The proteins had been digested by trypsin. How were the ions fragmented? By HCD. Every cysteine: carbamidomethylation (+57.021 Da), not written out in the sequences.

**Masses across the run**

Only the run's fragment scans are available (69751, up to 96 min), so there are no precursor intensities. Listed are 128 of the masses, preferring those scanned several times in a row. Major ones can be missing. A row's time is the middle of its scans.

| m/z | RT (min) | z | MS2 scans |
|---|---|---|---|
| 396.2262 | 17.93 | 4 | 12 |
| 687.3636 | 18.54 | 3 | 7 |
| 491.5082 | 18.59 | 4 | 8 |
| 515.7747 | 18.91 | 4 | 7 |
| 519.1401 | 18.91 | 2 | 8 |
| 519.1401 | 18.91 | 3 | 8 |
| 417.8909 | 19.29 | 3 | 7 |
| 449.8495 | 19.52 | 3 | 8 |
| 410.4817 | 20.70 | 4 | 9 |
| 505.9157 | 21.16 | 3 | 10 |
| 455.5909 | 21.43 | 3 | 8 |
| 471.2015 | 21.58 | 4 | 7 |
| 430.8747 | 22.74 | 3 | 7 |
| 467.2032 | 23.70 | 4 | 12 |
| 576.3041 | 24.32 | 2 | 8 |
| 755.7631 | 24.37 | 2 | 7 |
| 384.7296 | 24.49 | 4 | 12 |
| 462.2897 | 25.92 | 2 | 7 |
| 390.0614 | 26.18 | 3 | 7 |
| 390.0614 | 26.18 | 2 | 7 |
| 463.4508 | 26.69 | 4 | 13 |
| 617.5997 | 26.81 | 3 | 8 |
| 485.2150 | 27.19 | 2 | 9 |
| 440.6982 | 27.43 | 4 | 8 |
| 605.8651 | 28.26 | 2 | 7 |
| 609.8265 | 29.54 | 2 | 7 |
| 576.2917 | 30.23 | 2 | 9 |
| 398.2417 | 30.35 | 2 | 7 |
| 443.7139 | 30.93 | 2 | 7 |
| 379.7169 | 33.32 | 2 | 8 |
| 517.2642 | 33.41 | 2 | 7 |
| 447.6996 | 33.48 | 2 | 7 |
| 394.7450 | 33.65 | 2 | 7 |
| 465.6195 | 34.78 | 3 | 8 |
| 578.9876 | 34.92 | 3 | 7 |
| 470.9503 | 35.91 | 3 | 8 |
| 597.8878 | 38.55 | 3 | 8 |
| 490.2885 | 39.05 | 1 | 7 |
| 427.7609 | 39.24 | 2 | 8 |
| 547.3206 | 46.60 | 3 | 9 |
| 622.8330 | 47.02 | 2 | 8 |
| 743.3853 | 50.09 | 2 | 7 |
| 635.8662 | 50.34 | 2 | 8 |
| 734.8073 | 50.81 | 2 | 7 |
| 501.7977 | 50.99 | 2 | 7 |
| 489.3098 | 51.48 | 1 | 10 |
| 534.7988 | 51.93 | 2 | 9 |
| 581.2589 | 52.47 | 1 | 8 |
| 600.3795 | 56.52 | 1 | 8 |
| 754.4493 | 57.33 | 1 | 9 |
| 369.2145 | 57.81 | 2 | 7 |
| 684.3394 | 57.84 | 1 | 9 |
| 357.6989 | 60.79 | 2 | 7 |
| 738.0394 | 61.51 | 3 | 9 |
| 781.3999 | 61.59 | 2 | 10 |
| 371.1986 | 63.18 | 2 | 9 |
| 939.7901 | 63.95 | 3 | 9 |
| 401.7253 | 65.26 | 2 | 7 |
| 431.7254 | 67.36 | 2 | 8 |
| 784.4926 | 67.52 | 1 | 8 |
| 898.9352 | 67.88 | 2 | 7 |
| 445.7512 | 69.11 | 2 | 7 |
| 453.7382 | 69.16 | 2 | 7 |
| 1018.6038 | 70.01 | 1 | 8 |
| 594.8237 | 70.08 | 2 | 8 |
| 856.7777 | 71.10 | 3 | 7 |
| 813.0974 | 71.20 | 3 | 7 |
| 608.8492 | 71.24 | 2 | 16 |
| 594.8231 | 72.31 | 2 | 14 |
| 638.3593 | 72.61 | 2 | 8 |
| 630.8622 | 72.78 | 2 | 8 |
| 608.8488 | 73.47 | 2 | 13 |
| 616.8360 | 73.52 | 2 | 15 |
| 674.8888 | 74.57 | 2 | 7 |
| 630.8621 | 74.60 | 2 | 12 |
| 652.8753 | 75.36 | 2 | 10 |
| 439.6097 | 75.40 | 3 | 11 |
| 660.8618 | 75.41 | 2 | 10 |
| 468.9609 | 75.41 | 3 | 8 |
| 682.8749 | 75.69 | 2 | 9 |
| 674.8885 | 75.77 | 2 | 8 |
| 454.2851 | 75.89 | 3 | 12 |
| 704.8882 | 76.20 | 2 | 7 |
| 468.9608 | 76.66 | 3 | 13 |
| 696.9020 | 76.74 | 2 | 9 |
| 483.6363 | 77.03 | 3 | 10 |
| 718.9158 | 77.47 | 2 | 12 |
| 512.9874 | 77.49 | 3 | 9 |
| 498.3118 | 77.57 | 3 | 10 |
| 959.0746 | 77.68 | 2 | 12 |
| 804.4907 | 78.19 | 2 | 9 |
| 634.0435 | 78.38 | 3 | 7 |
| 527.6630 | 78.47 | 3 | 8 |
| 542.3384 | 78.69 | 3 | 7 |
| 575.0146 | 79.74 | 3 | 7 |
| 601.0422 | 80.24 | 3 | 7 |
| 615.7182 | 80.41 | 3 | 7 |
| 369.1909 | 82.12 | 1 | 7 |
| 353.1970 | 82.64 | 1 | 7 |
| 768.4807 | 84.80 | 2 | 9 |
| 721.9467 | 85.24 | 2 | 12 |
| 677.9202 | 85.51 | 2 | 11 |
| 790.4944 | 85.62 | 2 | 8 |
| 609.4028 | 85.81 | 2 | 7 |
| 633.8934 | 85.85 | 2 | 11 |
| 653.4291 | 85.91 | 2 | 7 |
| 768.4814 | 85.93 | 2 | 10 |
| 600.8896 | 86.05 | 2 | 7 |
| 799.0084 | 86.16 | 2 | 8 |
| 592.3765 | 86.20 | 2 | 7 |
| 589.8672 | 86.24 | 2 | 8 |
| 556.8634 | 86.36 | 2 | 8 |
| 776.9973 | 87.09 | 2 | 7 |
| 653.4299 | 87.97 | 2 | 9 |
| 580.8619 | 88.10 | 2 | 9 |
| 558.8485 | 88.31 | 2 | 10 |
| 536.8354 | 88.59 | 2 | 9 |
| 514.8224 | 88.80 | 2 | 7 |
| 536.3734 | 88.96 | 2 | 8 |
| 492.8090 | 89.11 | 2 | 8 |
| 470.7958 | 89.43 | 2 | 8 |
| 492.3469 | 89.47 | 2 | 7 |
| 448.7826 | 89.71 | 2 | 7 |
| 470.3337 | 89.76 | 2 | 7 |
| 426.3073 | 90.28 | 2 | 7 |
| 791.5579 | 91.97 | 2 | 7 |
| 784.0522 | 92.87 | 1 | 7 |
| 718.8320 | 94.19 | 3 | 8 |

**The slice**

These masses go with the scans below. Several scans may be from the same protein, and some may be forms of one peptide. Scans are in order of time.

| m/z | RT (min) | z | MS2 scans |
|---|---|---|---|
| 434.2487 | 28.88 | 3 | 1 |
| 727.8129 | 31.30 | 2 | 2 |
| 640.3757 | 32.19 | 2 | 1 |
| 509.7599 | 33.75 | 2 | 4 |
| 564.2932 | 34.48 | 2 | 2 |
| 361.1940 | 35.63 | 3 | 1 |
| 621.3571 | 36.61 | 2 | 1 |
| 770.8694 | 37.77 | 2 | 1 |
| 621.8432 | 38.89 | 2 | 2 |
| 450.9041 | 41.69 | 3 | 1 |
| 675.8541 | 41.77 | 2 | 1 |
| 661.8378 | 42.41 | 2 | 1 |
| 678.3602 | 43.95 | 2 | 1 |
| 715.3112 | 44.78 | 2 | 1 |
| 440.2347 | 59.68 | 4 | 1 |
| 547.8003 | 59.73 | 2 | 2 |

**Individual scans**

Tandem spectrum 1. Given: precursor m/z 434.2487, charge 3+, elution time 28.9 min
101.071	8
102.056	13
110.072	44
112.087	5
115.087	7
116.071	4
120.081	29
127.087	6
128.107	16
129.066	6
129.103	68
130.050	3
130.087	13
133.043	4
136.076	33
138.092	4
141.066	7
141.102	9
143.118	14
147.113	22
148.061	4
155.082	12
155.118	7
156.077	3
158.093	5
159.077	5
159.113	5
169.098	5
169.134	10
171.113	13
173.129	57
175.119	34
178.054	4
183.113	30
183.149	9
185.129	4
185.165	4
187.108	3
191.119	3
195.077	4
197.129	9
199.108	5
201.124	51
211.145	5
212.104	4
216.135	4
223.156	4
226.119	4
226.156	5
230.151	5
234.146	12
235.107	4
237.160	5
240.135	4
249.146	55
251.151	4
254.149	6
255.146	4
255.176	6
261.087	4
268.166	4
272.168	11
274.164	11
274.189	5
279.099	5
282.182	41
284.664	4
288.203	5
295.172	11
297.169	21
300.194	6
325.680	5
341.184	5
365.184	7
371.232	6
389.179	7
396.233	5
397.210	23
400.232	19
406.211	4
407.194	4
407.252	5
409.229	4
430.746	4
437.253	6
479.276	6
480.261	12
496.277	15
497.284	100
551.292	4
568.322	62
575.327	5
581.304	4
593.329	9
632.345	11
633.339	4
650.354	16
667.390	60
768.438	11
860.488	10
Annotation:
m/z 147.113: y1 +K
m/z 234.146: y2 +S
m/z 397.210: y3 +Y
m/z 199.108: y3++
m/z 496.277: y4 +V
m/z 593.329: y5 +P
m/z 297.169: y5++
m/z 650.354: y6 +G
m/z 325.680: y6++
m/z 860.488: y8 +PI
m/z 430.746: y8++
m/z 396.233: y11+++ +PTK
m/z 212.104: b2 +NP
m/z 129.103: y1-H2O
m/z 130.087: y1-NH3
m/z 216.135: y2-H2O
m/z 575.327: y5-H2O
m/z 632.345: y6-H2O
m/z 195.077: b2-NH3
m/z 136.076: imm Y
Putative peptide: NPTKPIGPVYSK
Posterior probability: 99%

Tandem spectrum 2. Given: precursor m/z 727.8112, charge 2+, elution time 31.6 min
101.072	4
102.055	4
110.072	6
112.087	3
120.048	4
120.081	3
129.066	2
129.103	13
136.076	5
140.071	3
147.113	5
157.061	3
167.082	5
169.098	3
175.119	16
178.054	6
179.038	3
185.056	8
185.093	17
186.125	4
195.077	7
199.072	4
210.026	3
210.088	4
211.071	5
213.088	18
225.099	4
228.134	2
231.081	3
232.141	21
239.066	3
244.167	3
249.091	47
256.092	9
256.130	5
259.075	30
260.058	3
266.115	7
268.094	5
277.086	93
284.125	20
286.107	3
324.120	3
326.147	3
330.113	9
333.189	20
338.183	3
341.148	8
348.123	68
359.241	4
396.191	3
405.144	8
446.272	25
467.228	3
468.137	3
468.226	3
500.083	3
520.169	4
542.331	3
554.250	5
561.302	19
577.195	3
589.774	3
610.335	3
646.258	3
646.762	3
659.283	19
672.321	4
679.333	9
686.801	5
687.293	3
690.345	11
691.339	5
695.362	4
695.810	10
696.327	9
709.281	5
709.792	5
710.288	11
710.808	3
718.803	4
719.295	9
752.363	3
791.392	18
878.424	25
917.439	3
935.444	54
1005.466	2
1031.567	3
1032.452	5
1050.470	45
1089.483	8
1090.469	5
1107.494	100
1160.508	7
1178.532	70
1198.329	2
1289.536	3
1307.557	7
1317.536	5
Annotation:
m/z 175.119: y1 +R
m/z 232.141: y2 +G
m/z 333.189: y3 +T
m/z 446.272: y4 +L
m/z 561.302: y5 +D
m/z 690.345: y6 +E
m/z 791.392: y7 +T
m/z 878.424: y8 +S
m/z 935.444: y9 +G
m/z 468.226: y9++
m/z 1050.470: y10 +N(deam)
m/z 1107.494: y11 +G
m/z 554.250: y11++
m/z 1178.532: y12 +A
m/z 589.774: y12++
m/z 277.086: b2 +M(ox)E
m/z 348.123: b3 +A
m/z 405.144: b4 +G
m/z 520.169: b5 +N(deam)
m/z 577.195: b6 +G
m/z 917.439: y9-H2O
m/z 1032.452: y10-H2O
m/z 1089.483: y11-H2O
m/z 1090.469: y11-NH3
m/z 213.088: b2-CH4SO
m/z 259.075: b2-H2O
m/z 284.125: b3-CH4SO
m/z 330.113: b3-H2O
m/z 341.148: b4-CH4SO
m/z 120.048: a1
m/z 249.091: a2
m/z 695.810: parent-CH4SO++
m/z 718.803: parent-H2O++
m/z 719.295: parent-NH3++
m/z 101.072: internal AG-CO
m/z 129.066: internal AG
m/z 102.055: imm E
m/z 112.087: imm R-NH3
Putative peptide: M(ox)EAGN(deam)GSTEDLTGR
Posterior probability: 99%

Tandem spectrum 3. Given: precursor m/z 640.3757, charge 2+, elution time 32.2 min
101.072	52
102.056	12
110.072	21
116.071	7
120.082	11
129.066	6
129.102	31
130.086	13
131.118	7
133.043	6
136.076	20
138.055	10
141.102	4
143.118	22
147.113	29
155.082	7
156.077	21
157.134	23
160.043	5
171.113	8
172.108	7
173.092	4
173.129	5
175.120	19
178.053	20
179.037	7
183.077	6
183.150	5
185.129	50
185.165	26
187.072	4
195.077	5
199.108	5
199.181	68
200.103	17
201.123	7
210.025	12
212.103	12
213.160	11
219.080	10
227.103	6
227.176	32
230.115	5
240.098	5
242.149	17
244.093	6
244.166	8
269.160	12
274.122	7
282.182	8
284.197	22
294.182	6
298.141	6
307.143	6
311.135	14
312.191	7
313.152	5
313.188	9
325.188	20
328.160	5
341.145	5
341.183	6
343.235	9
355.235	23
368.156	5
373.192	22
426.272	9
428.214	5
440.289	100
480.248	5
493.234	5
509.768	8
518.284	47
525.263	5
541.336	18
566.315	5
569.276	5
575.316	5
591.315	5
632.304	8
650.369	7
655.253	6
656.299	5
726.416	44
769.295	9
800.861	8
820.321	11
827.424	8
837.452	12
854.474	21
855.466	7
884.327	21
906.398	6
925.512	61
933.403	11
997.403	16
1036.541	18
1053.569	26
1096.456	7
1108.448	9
Annotation:
m/z 147.113: y1 +K
m/z 343.235: y3 +PV
m/z 440.289: y4 +P
m/z 541.336: y5 +T
m/z 726.416: y7 +GQ
m/z 854.474: y8 +Q
m/z 925.512: y9 +A
m/z 1053.569: y10 +Q
m/z 227.176: b2 +IL
m/z 355.235: b3 +Q
m/z 426.272: b4 +A
m/z 129.102: y1-H2O
m/z 130.086: y1-NH3
m/z 837.452: y8-NH3
m/z 1036.541: y10-NH3
m/z 518.284: y10-H2O++
m/z 575.316: y11-NH3++
m/z 199.181: a2
m/z 294.182: internal PPV
m/z 313.188: internal LQA
m/z 328.160: internal QAQ
m/z 101.072: imm Q
Putative peptide: ILQAQGQTPPVK
Posterior probability: 99%

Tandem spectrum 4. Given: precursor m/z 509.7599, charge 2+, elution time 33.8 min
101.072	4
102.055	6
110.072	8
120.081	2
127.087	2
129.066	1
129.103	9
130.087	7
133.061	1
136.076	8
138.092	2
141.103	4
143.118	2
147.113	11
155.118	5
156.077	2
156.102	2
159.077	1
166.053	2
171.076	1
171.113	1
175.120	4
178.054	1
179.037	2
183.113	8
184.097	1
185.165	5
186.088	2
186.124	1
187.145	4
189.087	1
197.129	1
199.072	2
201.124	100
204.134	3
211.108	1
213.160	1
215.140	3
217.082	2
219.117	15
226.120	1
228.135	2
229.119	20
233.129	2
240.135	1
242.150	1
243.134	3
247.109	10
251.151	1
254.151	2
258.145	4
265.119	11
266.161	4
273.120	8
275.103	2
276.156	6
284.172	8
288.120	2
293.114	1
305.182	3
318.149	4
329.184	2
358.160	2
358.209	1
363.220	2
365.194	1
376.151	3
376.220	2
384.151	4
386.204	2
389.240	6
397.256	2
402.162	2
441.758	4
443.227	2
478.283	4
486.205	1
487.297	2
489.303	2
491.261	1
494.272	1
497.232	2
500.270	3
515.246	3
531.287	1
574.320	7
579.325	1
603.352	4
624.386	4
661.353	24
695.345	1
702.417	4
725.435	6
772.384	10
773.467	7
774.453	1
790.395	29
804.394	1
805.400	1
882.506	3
Annotation:
m/z 147.113: y1 +K
m/z 276.156: y2 +E
m/z 389.240: y3 +L
m/z 574.320: y5 +GQ
m/z 661.353: y6 +S
m/z 790.395: y7 +E
m/z 229.119: b2 +DL
m/z 358.160: b3 +E
m/z 129.103: y1-H2O
m/z 130.087: y1-NH3
m/z 258.145: y2-H2O
m/z 500.270: y4-NH3
m/z 772.384: y7-H2O
m/z 211.108: b2-H2O
m/z 201.124: a2
m/z 186.088: internal GQ
m/z 189.087: internal ES-CO
m/z 199.072: internal ES-H2O
m/z 215.140: internal LE-CO
m/z 217.082: internal ES
m/z 242.150: internal QL
m/z 243.134: internal LE
m/z 273.120: internal SGQ
m/z 386.204: internal SGQL
m/z 402.162: internal ESGQ
m/z 101.072: imm Q
m/z 102.055: imm E
Putative peptide: DLESGQLEK
Posterior probability: 99%

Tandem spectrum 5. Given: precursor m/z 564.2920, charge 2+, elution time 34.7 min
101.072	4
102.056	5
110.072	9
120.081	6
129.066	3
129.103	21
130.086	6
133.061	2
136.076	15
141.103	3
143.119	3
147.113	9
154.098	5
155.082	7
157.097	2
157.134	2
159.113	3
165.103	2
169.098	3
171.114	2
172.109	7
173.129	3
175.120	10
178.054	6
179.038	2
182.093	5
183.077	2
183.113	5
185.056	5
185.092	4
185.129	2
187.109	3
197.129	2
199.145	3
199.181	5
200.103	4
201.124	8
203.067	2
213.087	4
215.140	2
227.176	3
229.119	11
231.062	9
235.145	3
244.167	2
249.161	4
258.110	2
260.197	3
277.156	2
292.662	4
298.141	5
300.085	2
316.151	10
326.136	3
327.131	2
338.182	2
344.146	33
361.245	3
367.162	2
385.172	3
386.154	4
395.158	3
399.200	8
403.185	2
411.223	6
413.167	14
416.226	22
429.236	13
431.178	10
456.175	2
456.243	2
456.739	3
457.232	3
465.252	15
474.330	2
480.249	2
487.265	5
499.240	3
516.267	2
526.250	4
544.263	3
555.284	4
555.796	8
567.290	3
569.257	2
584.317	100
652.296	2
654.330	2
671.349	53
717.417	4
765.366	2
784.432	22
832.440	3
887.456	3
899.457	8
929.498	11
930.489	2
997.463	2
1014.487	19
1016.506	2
Annotation:
m/z 175.120: y1 +R
m/z 416.226: y4 +PGS
m/z 487.265: y5 +A
m/z 584.317: y6 +P
m/z 292.662: y6++
m/z 671.349: y7 +S
m/z 784.432: y8 +L
m/z 899.457: y9 +D
m/z 1014.487: y10 +N(deam)
m/z 229.119: b2 +LN(deam)
m/z 344.146: b3 +D
m/z 457.232: b4 +L
m/z 544.263: b5 +S
m/z 399.200: y4-NH3
m/z 567.290: y6-NH3
m/z 997.463: y10-NH3
m/z 326.136: b3-H2O
m/z 526.250: b5-H2O
m/z 201.124: a2
m/z 316.151: a3
m/z 429.236: a4
m/z 516.267: a5
m/z 555.284: parent-H2O++
m/z 141.103: internal PA-CO
m/z 155.082: internal PG
m/z 157.097: internal SP-CO
m/z 169.098: internal PA
m/z 185.092: internal SP
m/z 203.067: internal N(deam)D-CO
m/z 231.062: internal N(deam)D
m/z 431.178: internal N(deam)DLS
Putative peptide: LN(deam)DLSPAPGSR
Posterior probability: 99%

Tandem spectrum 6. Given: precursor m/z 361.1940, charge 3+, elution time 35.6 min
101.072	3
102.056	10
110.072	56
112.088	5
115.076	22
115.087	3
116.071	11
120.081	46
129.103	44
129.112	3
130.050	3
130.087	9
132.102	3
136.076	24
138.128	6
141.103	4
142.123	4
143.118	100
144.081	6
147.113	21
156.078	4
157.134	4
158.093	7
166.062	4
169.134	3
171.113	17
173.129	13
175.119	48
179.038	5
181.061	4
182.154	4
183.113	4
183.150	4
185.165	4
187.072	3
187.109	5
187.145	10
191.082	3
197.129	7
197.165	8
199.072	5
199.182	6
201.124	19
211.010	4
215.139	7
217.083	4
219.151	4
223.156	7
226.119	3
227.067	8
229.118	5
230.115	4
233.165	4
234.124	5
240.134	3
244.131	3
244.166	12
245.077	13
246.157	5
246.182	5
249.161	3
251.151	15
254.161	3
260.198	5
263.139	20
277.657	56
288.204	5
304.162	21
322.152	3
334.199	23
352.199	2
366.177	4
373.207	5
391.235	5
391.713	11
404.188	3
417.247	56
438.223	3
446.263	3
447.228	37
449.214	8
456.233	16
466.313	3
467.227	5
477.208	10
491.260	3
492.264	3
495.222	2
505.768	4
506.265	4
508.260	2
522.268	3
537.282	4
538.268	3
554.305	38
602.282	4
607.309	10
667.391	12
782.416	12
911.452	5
Annotation:
m/z 175.119: y1 +R
m/z 304.162: y2 +E
m/z 417.247: y3 +L
m/z 554.305: y4 +H
m/z 277.657: y4++
m/z 667.391: y5 +L
m/z 334.199: y5++
m/z 782.416: y6 +D
m/z 391.713: y6++
m/z 911.452: y7 +E
m/z 456.233: y7++
m/z 505.768: y8++ +V
m/z 171.113: b2 +AV
m/z 158.093: y1-NH3
m/z 537.282: y4-NH3
m/z 447.228: y7-H2O++
m/z 143.118: a2
m/z 201.124: internal VE-CO
m/z 217.083: internal ED-CO
m/z 223.156: internal LH-CO
m/z 227.067: internal ED-H2O
m/z 229.118: internal VE
m/z 245.077: internal ED
m/z 251.151: internal LH
m/z 366.177: internal DLH
m/z 495.222: internal EDLH
m/z 102.056: imm E
m/z 110.072: imm H
m/z 112.088: imm R-NH3
m/z 129.112: imm R
m/z 506.265: y8++ 13C
Putative peptide: AVEDLHLER
Posterior probability: 99%

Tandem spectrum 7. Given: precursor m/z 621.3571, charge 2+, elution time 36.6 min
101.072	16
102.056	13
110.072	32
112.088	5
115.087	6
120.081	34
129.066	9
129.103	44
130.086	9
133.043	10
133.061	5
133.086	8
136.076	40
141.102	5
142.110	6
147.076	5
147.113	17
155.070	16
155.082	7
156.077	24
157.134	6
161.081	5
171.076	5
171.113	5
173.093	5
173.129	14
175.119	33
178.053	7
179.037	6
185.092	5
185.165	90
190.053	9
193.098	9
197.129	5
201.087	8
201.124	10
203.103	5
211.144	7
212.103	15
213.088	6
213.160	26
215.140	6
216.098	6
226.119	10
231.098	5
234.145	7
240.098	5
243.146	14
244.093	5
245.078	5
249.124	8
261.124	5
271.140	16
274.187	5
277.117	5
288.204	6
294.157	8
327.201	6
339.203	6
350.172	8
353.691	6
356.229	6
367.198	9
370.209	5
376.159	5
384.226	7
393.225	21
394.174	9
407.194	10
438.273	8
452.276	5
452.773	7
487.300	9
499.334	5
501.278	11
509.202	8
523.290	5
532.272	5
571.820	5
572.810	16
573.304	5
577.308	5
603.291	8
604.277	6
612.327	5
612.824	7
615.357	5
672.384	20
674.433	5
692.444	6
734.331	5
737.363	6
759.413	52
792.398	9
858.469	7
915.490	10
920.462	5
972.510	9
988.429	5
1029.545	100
Annotation:
m/z 175.119: y1 +R
m/z 288.204: y2 +I
m/z 487.300: y5 +AGA
m/z 615.357: y6 +Q
m/z 672.384: y7 +G
m/z 759.413: y8 +S
m/z 858.469: y9 +V
m/z 915.490: y10 +G
m/z 1029.545: y12 +GG
m/z 571.820: y13++ +I
m/z 213.160: b2 +VI
m/z 327.201: b4 +GG
m/z 384.226: b5 +G
m/z 185.165: a2
m/z 356.229: a5
m/z 271.140: internal GGGV
m/z 101.072: imm Q
m/z 112.088: imm R-NH3
Putative peptide: VIGGGVSGQAGAIR
Posterior probability: 99%

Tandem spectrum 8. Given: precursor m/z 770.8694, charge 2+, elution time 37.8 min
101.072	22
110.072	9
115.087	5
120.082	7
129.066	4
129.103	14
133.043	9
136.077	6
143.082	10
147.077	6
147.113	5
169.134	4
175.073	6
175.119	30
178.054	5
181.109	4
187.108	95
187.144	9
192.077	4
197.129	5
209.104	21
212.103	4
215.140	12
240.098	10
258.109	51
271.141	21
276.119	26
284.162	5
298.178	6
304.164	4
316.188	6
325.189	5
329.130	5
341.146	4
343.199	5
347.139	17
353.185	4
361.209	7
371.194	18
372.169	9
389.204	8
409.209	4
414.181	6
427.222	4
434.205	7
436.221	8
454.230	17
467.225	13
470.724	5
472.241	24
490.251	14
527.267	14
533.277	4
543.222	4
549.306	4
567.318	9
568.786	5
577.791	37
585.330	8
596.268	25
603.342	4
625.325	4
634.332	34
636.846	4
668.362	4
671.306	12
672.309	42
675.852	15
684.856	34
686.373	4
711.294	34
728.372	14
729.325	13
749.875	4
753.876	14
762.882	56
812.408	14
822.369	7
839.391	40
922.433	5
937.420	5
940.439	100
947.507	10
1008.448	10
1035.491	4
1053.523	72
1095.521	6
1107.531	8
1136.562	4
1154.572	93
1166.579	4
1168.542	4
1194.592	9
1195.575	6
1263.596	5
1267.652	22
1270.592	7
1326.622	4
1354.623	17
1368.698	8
Annotation:
m/z 187.108: y2 +PA
m/z 347.139: y3 +C
m/z 729.325: y7
m/z 937.420: y9 +AH
m/z 1107.531: y11 +VA
m/z 1270.592: y12 +Y
m/z 143.082: b2 +AA
m/z 271.141: b3 +Q
m/z 434.205: b4 +Y
m/z 533.277: b5 +V
m/z 812.408: b8 +AAH
m/z 1095.521: b11 +PGE
m/z 1194.592: b12 +V
m/z 1354.623: b13 +C
m/z 329.130: y3-H2O
m/z 115.087: a2
m/z 1326.622: a13
m/z 101.072: imm Q
m/z 110.072: imm H
m/z 133.043: imm C(cam)
m/z 136.077: imm Y
Putative peptide: AAQYVAAHPGEVCPA
Posterior probability: 99%

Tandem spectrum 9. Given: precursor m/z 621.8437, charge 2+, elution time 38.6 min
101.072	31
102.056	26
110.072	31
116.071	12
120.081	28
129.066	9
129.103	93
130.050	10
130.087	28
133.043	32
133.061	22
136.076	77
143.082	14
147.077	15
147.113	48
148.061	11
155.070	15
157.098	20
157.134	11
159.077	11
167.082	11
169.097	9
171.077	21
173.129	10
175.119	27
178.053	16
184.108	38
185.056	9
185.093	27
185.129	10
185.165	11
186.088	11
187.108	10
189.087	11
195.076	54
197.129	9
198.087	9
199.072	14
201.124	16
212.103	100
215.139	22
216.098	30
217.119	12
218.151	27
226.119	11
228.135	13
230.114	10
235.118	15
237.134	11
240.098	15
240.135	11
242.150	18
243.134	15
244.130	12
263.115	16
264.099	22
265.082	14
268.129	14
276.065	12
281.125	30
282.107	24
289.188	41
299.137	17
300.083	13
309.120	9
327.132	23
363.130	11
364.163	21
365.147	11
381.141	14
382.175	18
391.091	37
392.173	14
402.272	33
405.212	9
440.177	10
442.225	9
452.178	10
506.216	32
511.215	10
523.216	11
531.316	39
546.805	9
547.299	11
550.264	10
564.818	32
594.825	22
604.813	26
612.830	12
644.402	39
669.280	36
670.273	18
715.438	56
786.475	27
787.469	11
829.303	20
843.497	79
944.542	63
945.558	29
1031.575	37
Annotation:
m/z 147.113: y1 +K
m/z 218.151: y2 +A
m/z 289.188: y3 +A
m/z 402.272: y4 +I
m/z 531.316: y5 +E
m/z 644.402: y6 +I
m/z 715.438: y7 +A
m/z 786.475: y8 +A
m/z 843.497: y9 +G
m/z 944.542: y10 +T
m/z 1031.575: y11 +S
m/z 564.818: y12++ +P
m/z 212.103: b2 +NP
m/z 299.137: b3 +S
m/z 129.103: y1-H2O
m/z 130.087: y1-NH3
m/z 201.124: y2-NH3
m/z 195.076: b2-NH3
m/z 281.125: b3-H2O
m/z 282.107: b3-NH3
m/z 382.175: b4-H2O
m/z 440.177: b5-NH3
m/z 511.215: b6-NH3
m/z 184.108: a2
m/z 612.830: parent-H2O++
m/z 230.114: internal TGA
m/z 102.056: imm E
Putative peptide: NPSTGAAIEIAAK
Posterior probability: 99%

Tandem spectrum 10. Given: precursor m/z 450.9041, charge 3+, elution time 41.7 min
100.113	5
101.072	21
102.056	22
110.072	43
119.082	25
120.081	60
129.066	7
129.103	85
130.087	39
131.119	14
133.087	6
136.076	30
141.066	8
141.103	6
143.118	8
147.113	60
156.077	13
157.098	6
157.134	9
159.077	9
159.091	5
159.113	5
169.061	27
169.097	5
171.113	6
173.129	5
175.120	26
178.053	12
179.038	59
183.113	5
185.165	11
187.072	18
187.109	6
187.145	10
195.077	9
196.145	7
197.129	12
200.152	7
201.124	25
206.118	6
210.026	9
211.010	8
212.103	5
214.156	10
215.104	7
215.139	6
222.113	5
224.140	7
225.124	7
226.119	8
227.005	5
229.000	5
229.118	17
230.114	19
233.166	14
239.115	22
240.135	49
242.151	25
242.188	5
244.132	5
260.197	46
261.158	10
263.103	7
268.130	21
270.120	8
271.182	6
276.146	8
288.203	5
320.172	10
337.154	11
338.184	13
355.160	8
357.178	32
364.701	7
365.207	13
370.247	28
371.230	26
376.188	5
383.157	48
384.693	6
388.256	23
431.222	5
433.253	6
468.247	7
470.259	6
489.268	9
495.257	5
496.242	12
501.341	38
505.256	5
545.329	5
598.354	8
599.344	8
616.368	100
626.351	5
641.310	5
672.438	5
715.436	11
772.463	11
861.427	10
Annotation:
m/z 147.113: y1 +K
m/z 261.158: y2 +N
m/z 489.268: y4 +DL
m/z 861.427: y7 +DEK
m/z 431.222: y7++
m/z 230.114: b2 +TQ
m/z 129.103: y1-H2O
m/z 130.087: y1-NH3
m/z 244.132: y2-NH3
m/z 599.344: y5-H2O
m/z 364.701: y6-H2O++
m/z 496.242: y8-NH3++
m/z 212.103: b2-H2O
m/z 101.072: imm Q
m/z 102.056: imm E
m/z 120.081: imm F
Putative peptide: TQLFDEKDLNK
Posterior probability: 85%
Alternatives: NKDTVFEEQIK (confidence 5%)
The evidence is split between these peptides.

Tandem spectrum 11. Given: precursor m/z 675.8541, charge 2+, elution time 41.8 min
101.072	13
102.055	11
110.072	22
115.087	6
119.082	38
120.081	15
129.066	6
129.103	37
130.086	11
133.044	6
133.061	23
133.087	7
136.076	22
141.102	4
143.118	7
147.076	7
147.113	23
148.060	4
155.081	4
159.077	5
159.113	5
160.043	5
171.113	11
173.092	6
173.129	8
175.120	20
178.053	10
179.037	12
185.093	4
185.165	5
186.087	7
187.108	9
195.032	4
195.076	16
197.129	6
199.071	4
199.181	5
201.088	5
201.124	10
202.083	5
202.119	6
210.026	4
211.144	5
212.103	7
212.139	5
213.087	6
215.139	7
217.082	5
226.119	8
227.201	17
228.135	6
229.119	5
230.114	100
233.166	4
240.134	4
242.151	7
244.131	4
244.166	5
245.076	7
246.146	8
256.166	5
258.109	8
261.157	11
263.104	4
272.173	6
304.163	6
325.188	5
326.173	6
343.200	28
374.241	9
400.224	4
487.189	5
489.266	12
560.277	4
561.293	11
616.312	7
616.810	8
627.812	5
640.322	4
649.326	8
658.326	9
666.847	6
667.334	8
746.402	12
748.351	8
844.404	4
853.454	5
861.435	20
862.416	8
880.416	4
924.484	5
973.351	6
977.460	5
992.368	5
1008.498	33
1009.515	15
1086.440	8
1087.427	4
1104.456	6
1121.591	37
Same neutral mass as scan 10, at another charge and at about the same time. The peaks in common include scan 10's b2, y1, y2, y4 and y7.
Annotation:
m/z 147.113: y1 +K
m/z 261.157: y2 +N
m/z 374.241: y3 +L
m/z 489.266: y4 +D
m/z 746.402: y6 +EK
m/z 861.435: y7 +D
m/z 1008.498: y8 +F
m/z 1121.591: y9 +L
m/z 561.293: y9++
m/z 230.114: b2 +TQ
m/z 343.200: b3 +L
m/z 862.416: b7
m/z 977.460: b8 +D
m/z 129.103: y1-H2O
m/z 130.086: y1-NH3
m/z 244.131: y2-NH3
m/z 616.312: y10-H2O++
m/z 616.810: y10-NH3++
m/z 212.103: b2-H2O
m/z 213.087: b2-NH3
m/z 325.188: b3-H2O
m/z 326.173: b3-NH3
m/z 844.404: b7-H2O
m/z 202.119: a2
m/z 666.847: parent-H2O++
m/z 667.334: parent-NH3++
m/z 101.072: imm Q
m/z 102.055: imm E
m/z 120.081: imm F
Putative peptide: TQLFDEKDLNK
Posterior probability: 99%

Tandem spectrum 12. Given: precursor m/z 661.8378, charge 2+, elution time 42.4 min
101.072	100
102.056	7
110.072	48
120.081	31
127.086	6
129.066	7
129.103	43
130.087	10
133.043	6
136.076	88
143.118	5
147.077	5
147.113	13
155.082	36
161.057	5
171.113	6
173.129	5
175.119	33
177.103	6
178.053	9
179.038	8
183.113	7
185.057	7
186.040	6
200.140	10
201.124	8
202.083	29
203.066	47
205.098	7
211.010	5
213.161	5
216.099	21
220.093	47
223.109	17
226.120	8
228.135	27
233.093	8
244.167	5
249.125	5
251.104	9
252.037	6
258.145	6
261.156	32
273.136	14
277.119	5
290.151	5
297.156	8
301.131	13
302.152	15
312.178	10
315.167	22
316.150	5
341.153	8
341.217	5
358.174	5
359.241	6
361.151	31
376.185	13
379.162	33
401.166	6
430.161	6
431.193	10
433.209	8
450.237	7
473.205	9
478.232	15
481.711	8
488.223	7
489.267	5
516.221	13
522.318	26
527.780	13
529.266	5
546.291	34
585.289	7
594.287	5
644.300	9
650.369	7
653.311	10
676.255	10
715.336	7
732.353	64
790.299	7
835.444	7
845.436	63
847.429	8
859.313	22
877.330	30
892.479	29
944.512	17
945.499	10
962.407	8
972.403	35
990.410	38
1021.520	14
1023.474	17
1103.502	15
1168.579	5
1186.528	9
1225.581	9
Annotation:
m/z 175.119: y1 +R
m/z 312.178: y2 +H
m/z 522.318: y4 +PL
m/z 650.369: y5 +Q
m/z 835.444: y7 +GQ
m/z 892.479: y8 +G
m/z 1021.520: y9 +E
m/z 1168.579: y10 +F
m/z 155.082: b2 +PG
m/z 302.152: b3 +F
m/z 431.193: b4 +E
m/z 488.223: b5 +G
m/z 127.086: a2
m/z 653.311: parent-NH3++
m/z 101.072: imm Q
m/z 102.056: imm E
m/z 110.072: imm H
m/z 120.081: imm F
Putative peptide: PGFEGGQQPLHR
Posterior probability: 99%

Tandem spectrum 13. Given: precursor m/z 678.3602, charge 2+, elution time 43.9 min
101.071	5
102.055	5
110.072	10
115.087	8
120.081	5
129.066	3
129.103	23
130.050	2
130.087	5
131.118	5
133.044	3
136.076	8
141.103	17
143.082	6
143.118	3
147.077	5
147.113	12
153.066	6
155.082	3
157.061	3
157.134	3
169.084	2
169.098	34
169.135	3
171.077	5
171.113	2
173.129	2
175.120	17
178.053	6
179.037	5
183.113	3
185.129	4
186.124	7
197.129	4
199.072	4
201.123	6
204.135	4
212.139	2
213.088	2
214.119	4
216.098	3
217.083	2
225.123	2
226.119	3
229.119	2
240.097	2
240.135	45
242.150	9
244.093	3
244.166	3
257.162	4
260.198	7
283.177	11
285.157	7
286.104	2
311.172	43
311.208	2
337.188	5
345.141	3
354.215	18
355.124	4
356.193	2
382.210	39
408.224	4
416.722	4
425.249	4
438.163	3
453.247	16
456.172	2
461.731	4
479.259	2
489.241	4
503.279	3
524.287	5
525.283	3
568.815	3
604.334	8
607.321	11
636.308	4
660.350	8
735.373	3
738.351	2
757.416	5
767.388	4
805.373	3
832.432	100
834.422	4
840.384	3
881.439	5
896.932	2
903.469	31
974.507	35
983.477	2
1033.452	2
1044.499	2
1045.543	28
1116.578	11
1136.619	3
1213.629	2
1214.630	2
Annotation:
m/z 175.120: y1 +R
m/z 489.241: y5
m/z 636.308: y6 +F
m/z 735.373: y7 +V
m/z 832.432: y8 +P
m/z 416.722: y8++
m/z 903.469: y9 +A
m/z 974.507: y10 +A
m/z 1045.543: y11 +A
m/z 1116.578: y12 +A
m/z 1213.629: y13 +P
m/z 607.321: y13++
m/z 143.082: b2 +AA
m/z 240.135: b3 +P
m/z 311.172: b4 +A
m/z 382.210: b5 +A
m/z 453.247: b6 +A
m/z 524.287: b7 +A
m/z 115.087: a2
m/z 212.139: a3
m/z 283.177: a4
m/z 354.215: a5
m/z 425.249: a6
m/z 101.071: internal AG-CO
m/z 129.066: internal AG
m/z 141.103: internal AP-CO
m/z 169.098: internal AP
m/z 169.135: internal PV-CO
m/z 197.129: internal PV
m/z 214.119: internal AAA
m/z 244.093: internal AGD
m/z 285.157: internal AAAA
m/z 479.259: internal PAAAAP
m/z 120.081: imm F
m/z 1214.630: y13 13C
Putative peptide: AAPAAAAPVFAAGDR
Posterior probability: 99%

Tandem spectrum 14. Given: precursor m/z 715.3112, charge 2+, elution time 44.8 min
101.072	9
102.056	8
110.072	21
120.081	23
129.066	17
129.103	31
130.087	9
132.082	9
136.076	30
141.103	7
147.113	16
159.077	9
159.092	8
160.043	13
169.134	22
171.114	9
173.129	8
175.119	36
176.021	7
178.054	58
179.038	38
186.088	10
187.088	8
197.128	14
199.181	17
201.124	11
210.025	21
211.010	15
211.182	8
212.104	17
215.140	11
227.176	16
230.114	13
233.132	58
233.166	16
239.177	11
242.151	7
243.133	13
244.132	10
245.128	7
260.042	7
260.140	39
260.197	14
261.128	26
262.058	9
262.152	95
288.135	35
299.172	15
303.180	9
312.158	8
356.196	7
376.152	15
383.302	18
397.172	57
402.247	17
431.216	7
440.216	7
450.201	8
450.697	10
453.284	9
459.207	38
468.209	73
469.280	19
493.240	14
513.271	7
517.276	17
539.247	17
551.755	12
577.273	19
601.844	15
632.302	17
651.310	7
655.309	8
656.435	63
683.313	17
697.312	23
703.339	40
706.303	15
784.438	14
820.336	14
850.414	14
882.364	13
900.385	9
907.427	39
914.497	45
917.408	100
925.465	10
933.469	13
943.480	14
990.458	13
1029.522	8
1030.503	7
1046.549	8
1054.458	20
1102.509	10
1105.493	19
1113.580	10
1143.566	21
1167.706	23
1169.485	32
Annotation:
m/z 175.119: y1 +R
m/z 303.180: y2 +Q
m/z 402.247: y3 +V
m/z 517.276: y4 +D
m/z 632.302: y5 +D
m/z 703.339: y6 +A
m/z 850.414: y7 +F
m/z 907.427: y8 +G
m/z 1054.458: y9 +M(ox)
m/z 1169.485: y10 +D
m/z 261.128: b2 +M(ox)L
m/z 376.152: b3 +D
m/z 1105.493: y10-CH4SO
m/z 197.128: b2-CH4SO
m/z 312.158: b3-CH4SO
m/z 233.132: a2
m/z 683.313: parent-CH4SO++
m/z 706.303: parent-H2O++
m/z 101.072: imm Q
m/z 120.081: imm F
Putative peptide: M(ox)LDM(ox)GFADDVQR
Posterior probability: 99%

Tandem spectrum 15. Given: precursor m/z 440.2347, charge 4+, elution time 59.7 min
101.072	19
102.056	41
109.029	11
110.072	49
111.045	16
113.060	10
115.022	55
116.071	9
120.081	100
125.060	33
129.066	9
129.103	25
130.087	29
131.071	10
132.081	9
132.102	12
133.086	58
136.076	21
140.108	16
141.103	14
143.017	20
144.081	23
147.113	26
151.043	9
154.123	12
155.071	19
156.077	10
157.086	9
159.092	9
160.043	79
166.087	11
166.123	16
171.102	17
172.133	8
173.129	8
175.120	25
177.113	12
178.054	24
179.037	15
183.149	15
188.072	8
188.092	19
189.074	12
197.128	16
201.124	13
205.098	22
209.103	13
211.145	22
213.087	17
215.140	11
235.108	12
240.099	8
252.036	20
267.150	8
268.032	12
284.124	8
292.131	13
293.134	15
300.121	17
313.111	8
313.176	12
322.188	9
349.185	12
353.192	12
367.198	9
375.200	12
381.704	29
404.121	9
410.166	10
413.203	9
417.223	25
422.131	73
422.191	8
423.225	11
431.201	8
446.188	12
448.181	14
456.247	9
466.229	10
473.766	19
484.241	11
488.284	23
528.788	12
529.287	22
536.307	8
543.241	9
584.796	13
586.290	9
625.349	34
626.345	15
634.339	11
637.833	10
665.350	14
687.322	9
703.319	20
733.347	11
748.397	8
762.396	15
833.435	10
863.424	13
Annotation:
m/z 175.120: y1 +R
m/z 375.200: y3 +AE
m/z 488.284: y4 +L
m/z 625.349: y5 +H
m/z 313.176: y5++
m/z 762.396: y6 +H
m/z 381.704: y6++
m/z 833.435: y7 +A
m/z 417.223: y7++
m/z 473.766: y8++ +I
m/z 637.833: y11++ +AEQ
m/z 284.124: b3 +APD
m/z 484.241: b5 +SL
m/z 528.788: y9-H2O++
m/z 529.287: y9-NH3++
m/z 466.229: b5-H2O
m/z 141.103: a2
m/z 456.247: a5
m/z 101.072: imm Q
m/z 102.056: imm E
m/z 110.072: imm H
Putative peptide: APDSLAEQIAHHLAER
Posterior probability: 90%

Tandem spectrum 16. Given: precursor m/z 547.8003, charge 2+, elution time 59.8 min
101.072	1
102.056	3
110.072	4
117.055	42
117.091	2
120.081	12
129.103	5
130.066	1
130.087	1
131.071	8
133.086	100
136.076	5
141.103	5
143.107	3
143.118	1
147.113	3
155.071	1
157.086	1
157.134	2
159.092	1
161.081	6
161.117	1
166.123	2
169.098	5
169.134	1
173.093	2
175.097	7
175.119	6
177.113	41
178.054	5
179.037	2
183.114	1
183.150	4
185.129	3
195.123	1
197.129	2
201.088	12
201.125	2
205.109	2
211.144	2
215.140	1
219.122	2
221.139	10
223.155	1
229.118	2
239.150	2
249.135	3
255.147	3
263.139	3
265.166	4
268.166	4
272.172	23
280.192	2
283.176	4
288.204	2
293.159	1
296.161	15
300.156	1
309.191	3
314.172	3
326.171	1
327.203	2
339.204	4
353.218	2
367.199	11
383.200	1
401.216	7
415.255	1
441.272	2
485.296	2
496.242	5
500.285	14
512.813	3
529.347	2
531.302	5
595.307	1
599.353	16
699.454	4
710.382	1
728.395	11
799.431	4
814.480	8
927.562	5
Annotation:
m/z 175.119: y1 +R
m/z 272.172: y2 +P
m/z 401.216: y3 +E
m/z 500.285: y4 +V
m/z 599.353: y5 +V
m/z 728.395: y6 +E
m/z 799.431: y7 +A
m/z 296.161: b3 +(pyro)-QAL
m/z 367.199: b4 +A
m/z 496.242: b5 +E
m/z 595.307: b6 +V
m/z 255.147: y2-NH3
m/z 710.382: y6-H2O
m/z 268.166: a3
m/z 339.204: a4
m/z 300.156: internal AEV
m/z 314.172: internal LAE
m/z 326.171: internal VEP
m/z 101.072: imm Q
m/z 102.056: imm E
Putative peptide: (pyro)-QALAEVVEPR
Posterior probability: 99%

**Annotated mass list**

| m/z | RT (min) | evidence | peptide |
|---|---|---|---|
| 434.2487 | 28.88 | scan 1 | NPTKPIGPVYSK |
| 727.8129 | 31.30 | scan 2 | M(ox)EAGN(deam)GSTEDLTGR |
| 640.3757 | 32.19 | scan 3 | ILQAQGQTPPVK |
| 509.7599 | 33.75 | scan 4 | DLESGQLEK |
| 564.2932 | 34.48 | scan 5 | LN(deam)DLSPAPGSR |
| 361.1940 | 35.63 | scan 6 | AVEDLHLER |
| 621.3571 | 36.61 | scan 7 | VIGGGVSGQAGAIR |
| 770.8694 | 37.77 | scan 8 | AAQYVAAHPGEVCPA |
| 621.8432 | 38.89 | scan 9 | NPSTGAAIEIAAK |
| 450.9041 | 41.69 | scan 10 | TQLFDEKDLNK |
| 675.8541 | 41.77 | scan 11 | TQLFDEKDLNK |
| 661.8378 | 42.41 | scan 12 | PGFEGGQQPLHR |
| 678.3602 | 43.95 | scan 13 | AAPAAAAPVFAAGDR |
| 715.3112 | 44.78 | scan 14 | M(ox)LDM(ox)GFADDVQR |
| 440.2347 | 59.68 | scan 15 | APDSLAEQIAHHLAER |
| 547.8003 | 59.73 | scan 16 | (pyro)-QALAEVVEPR |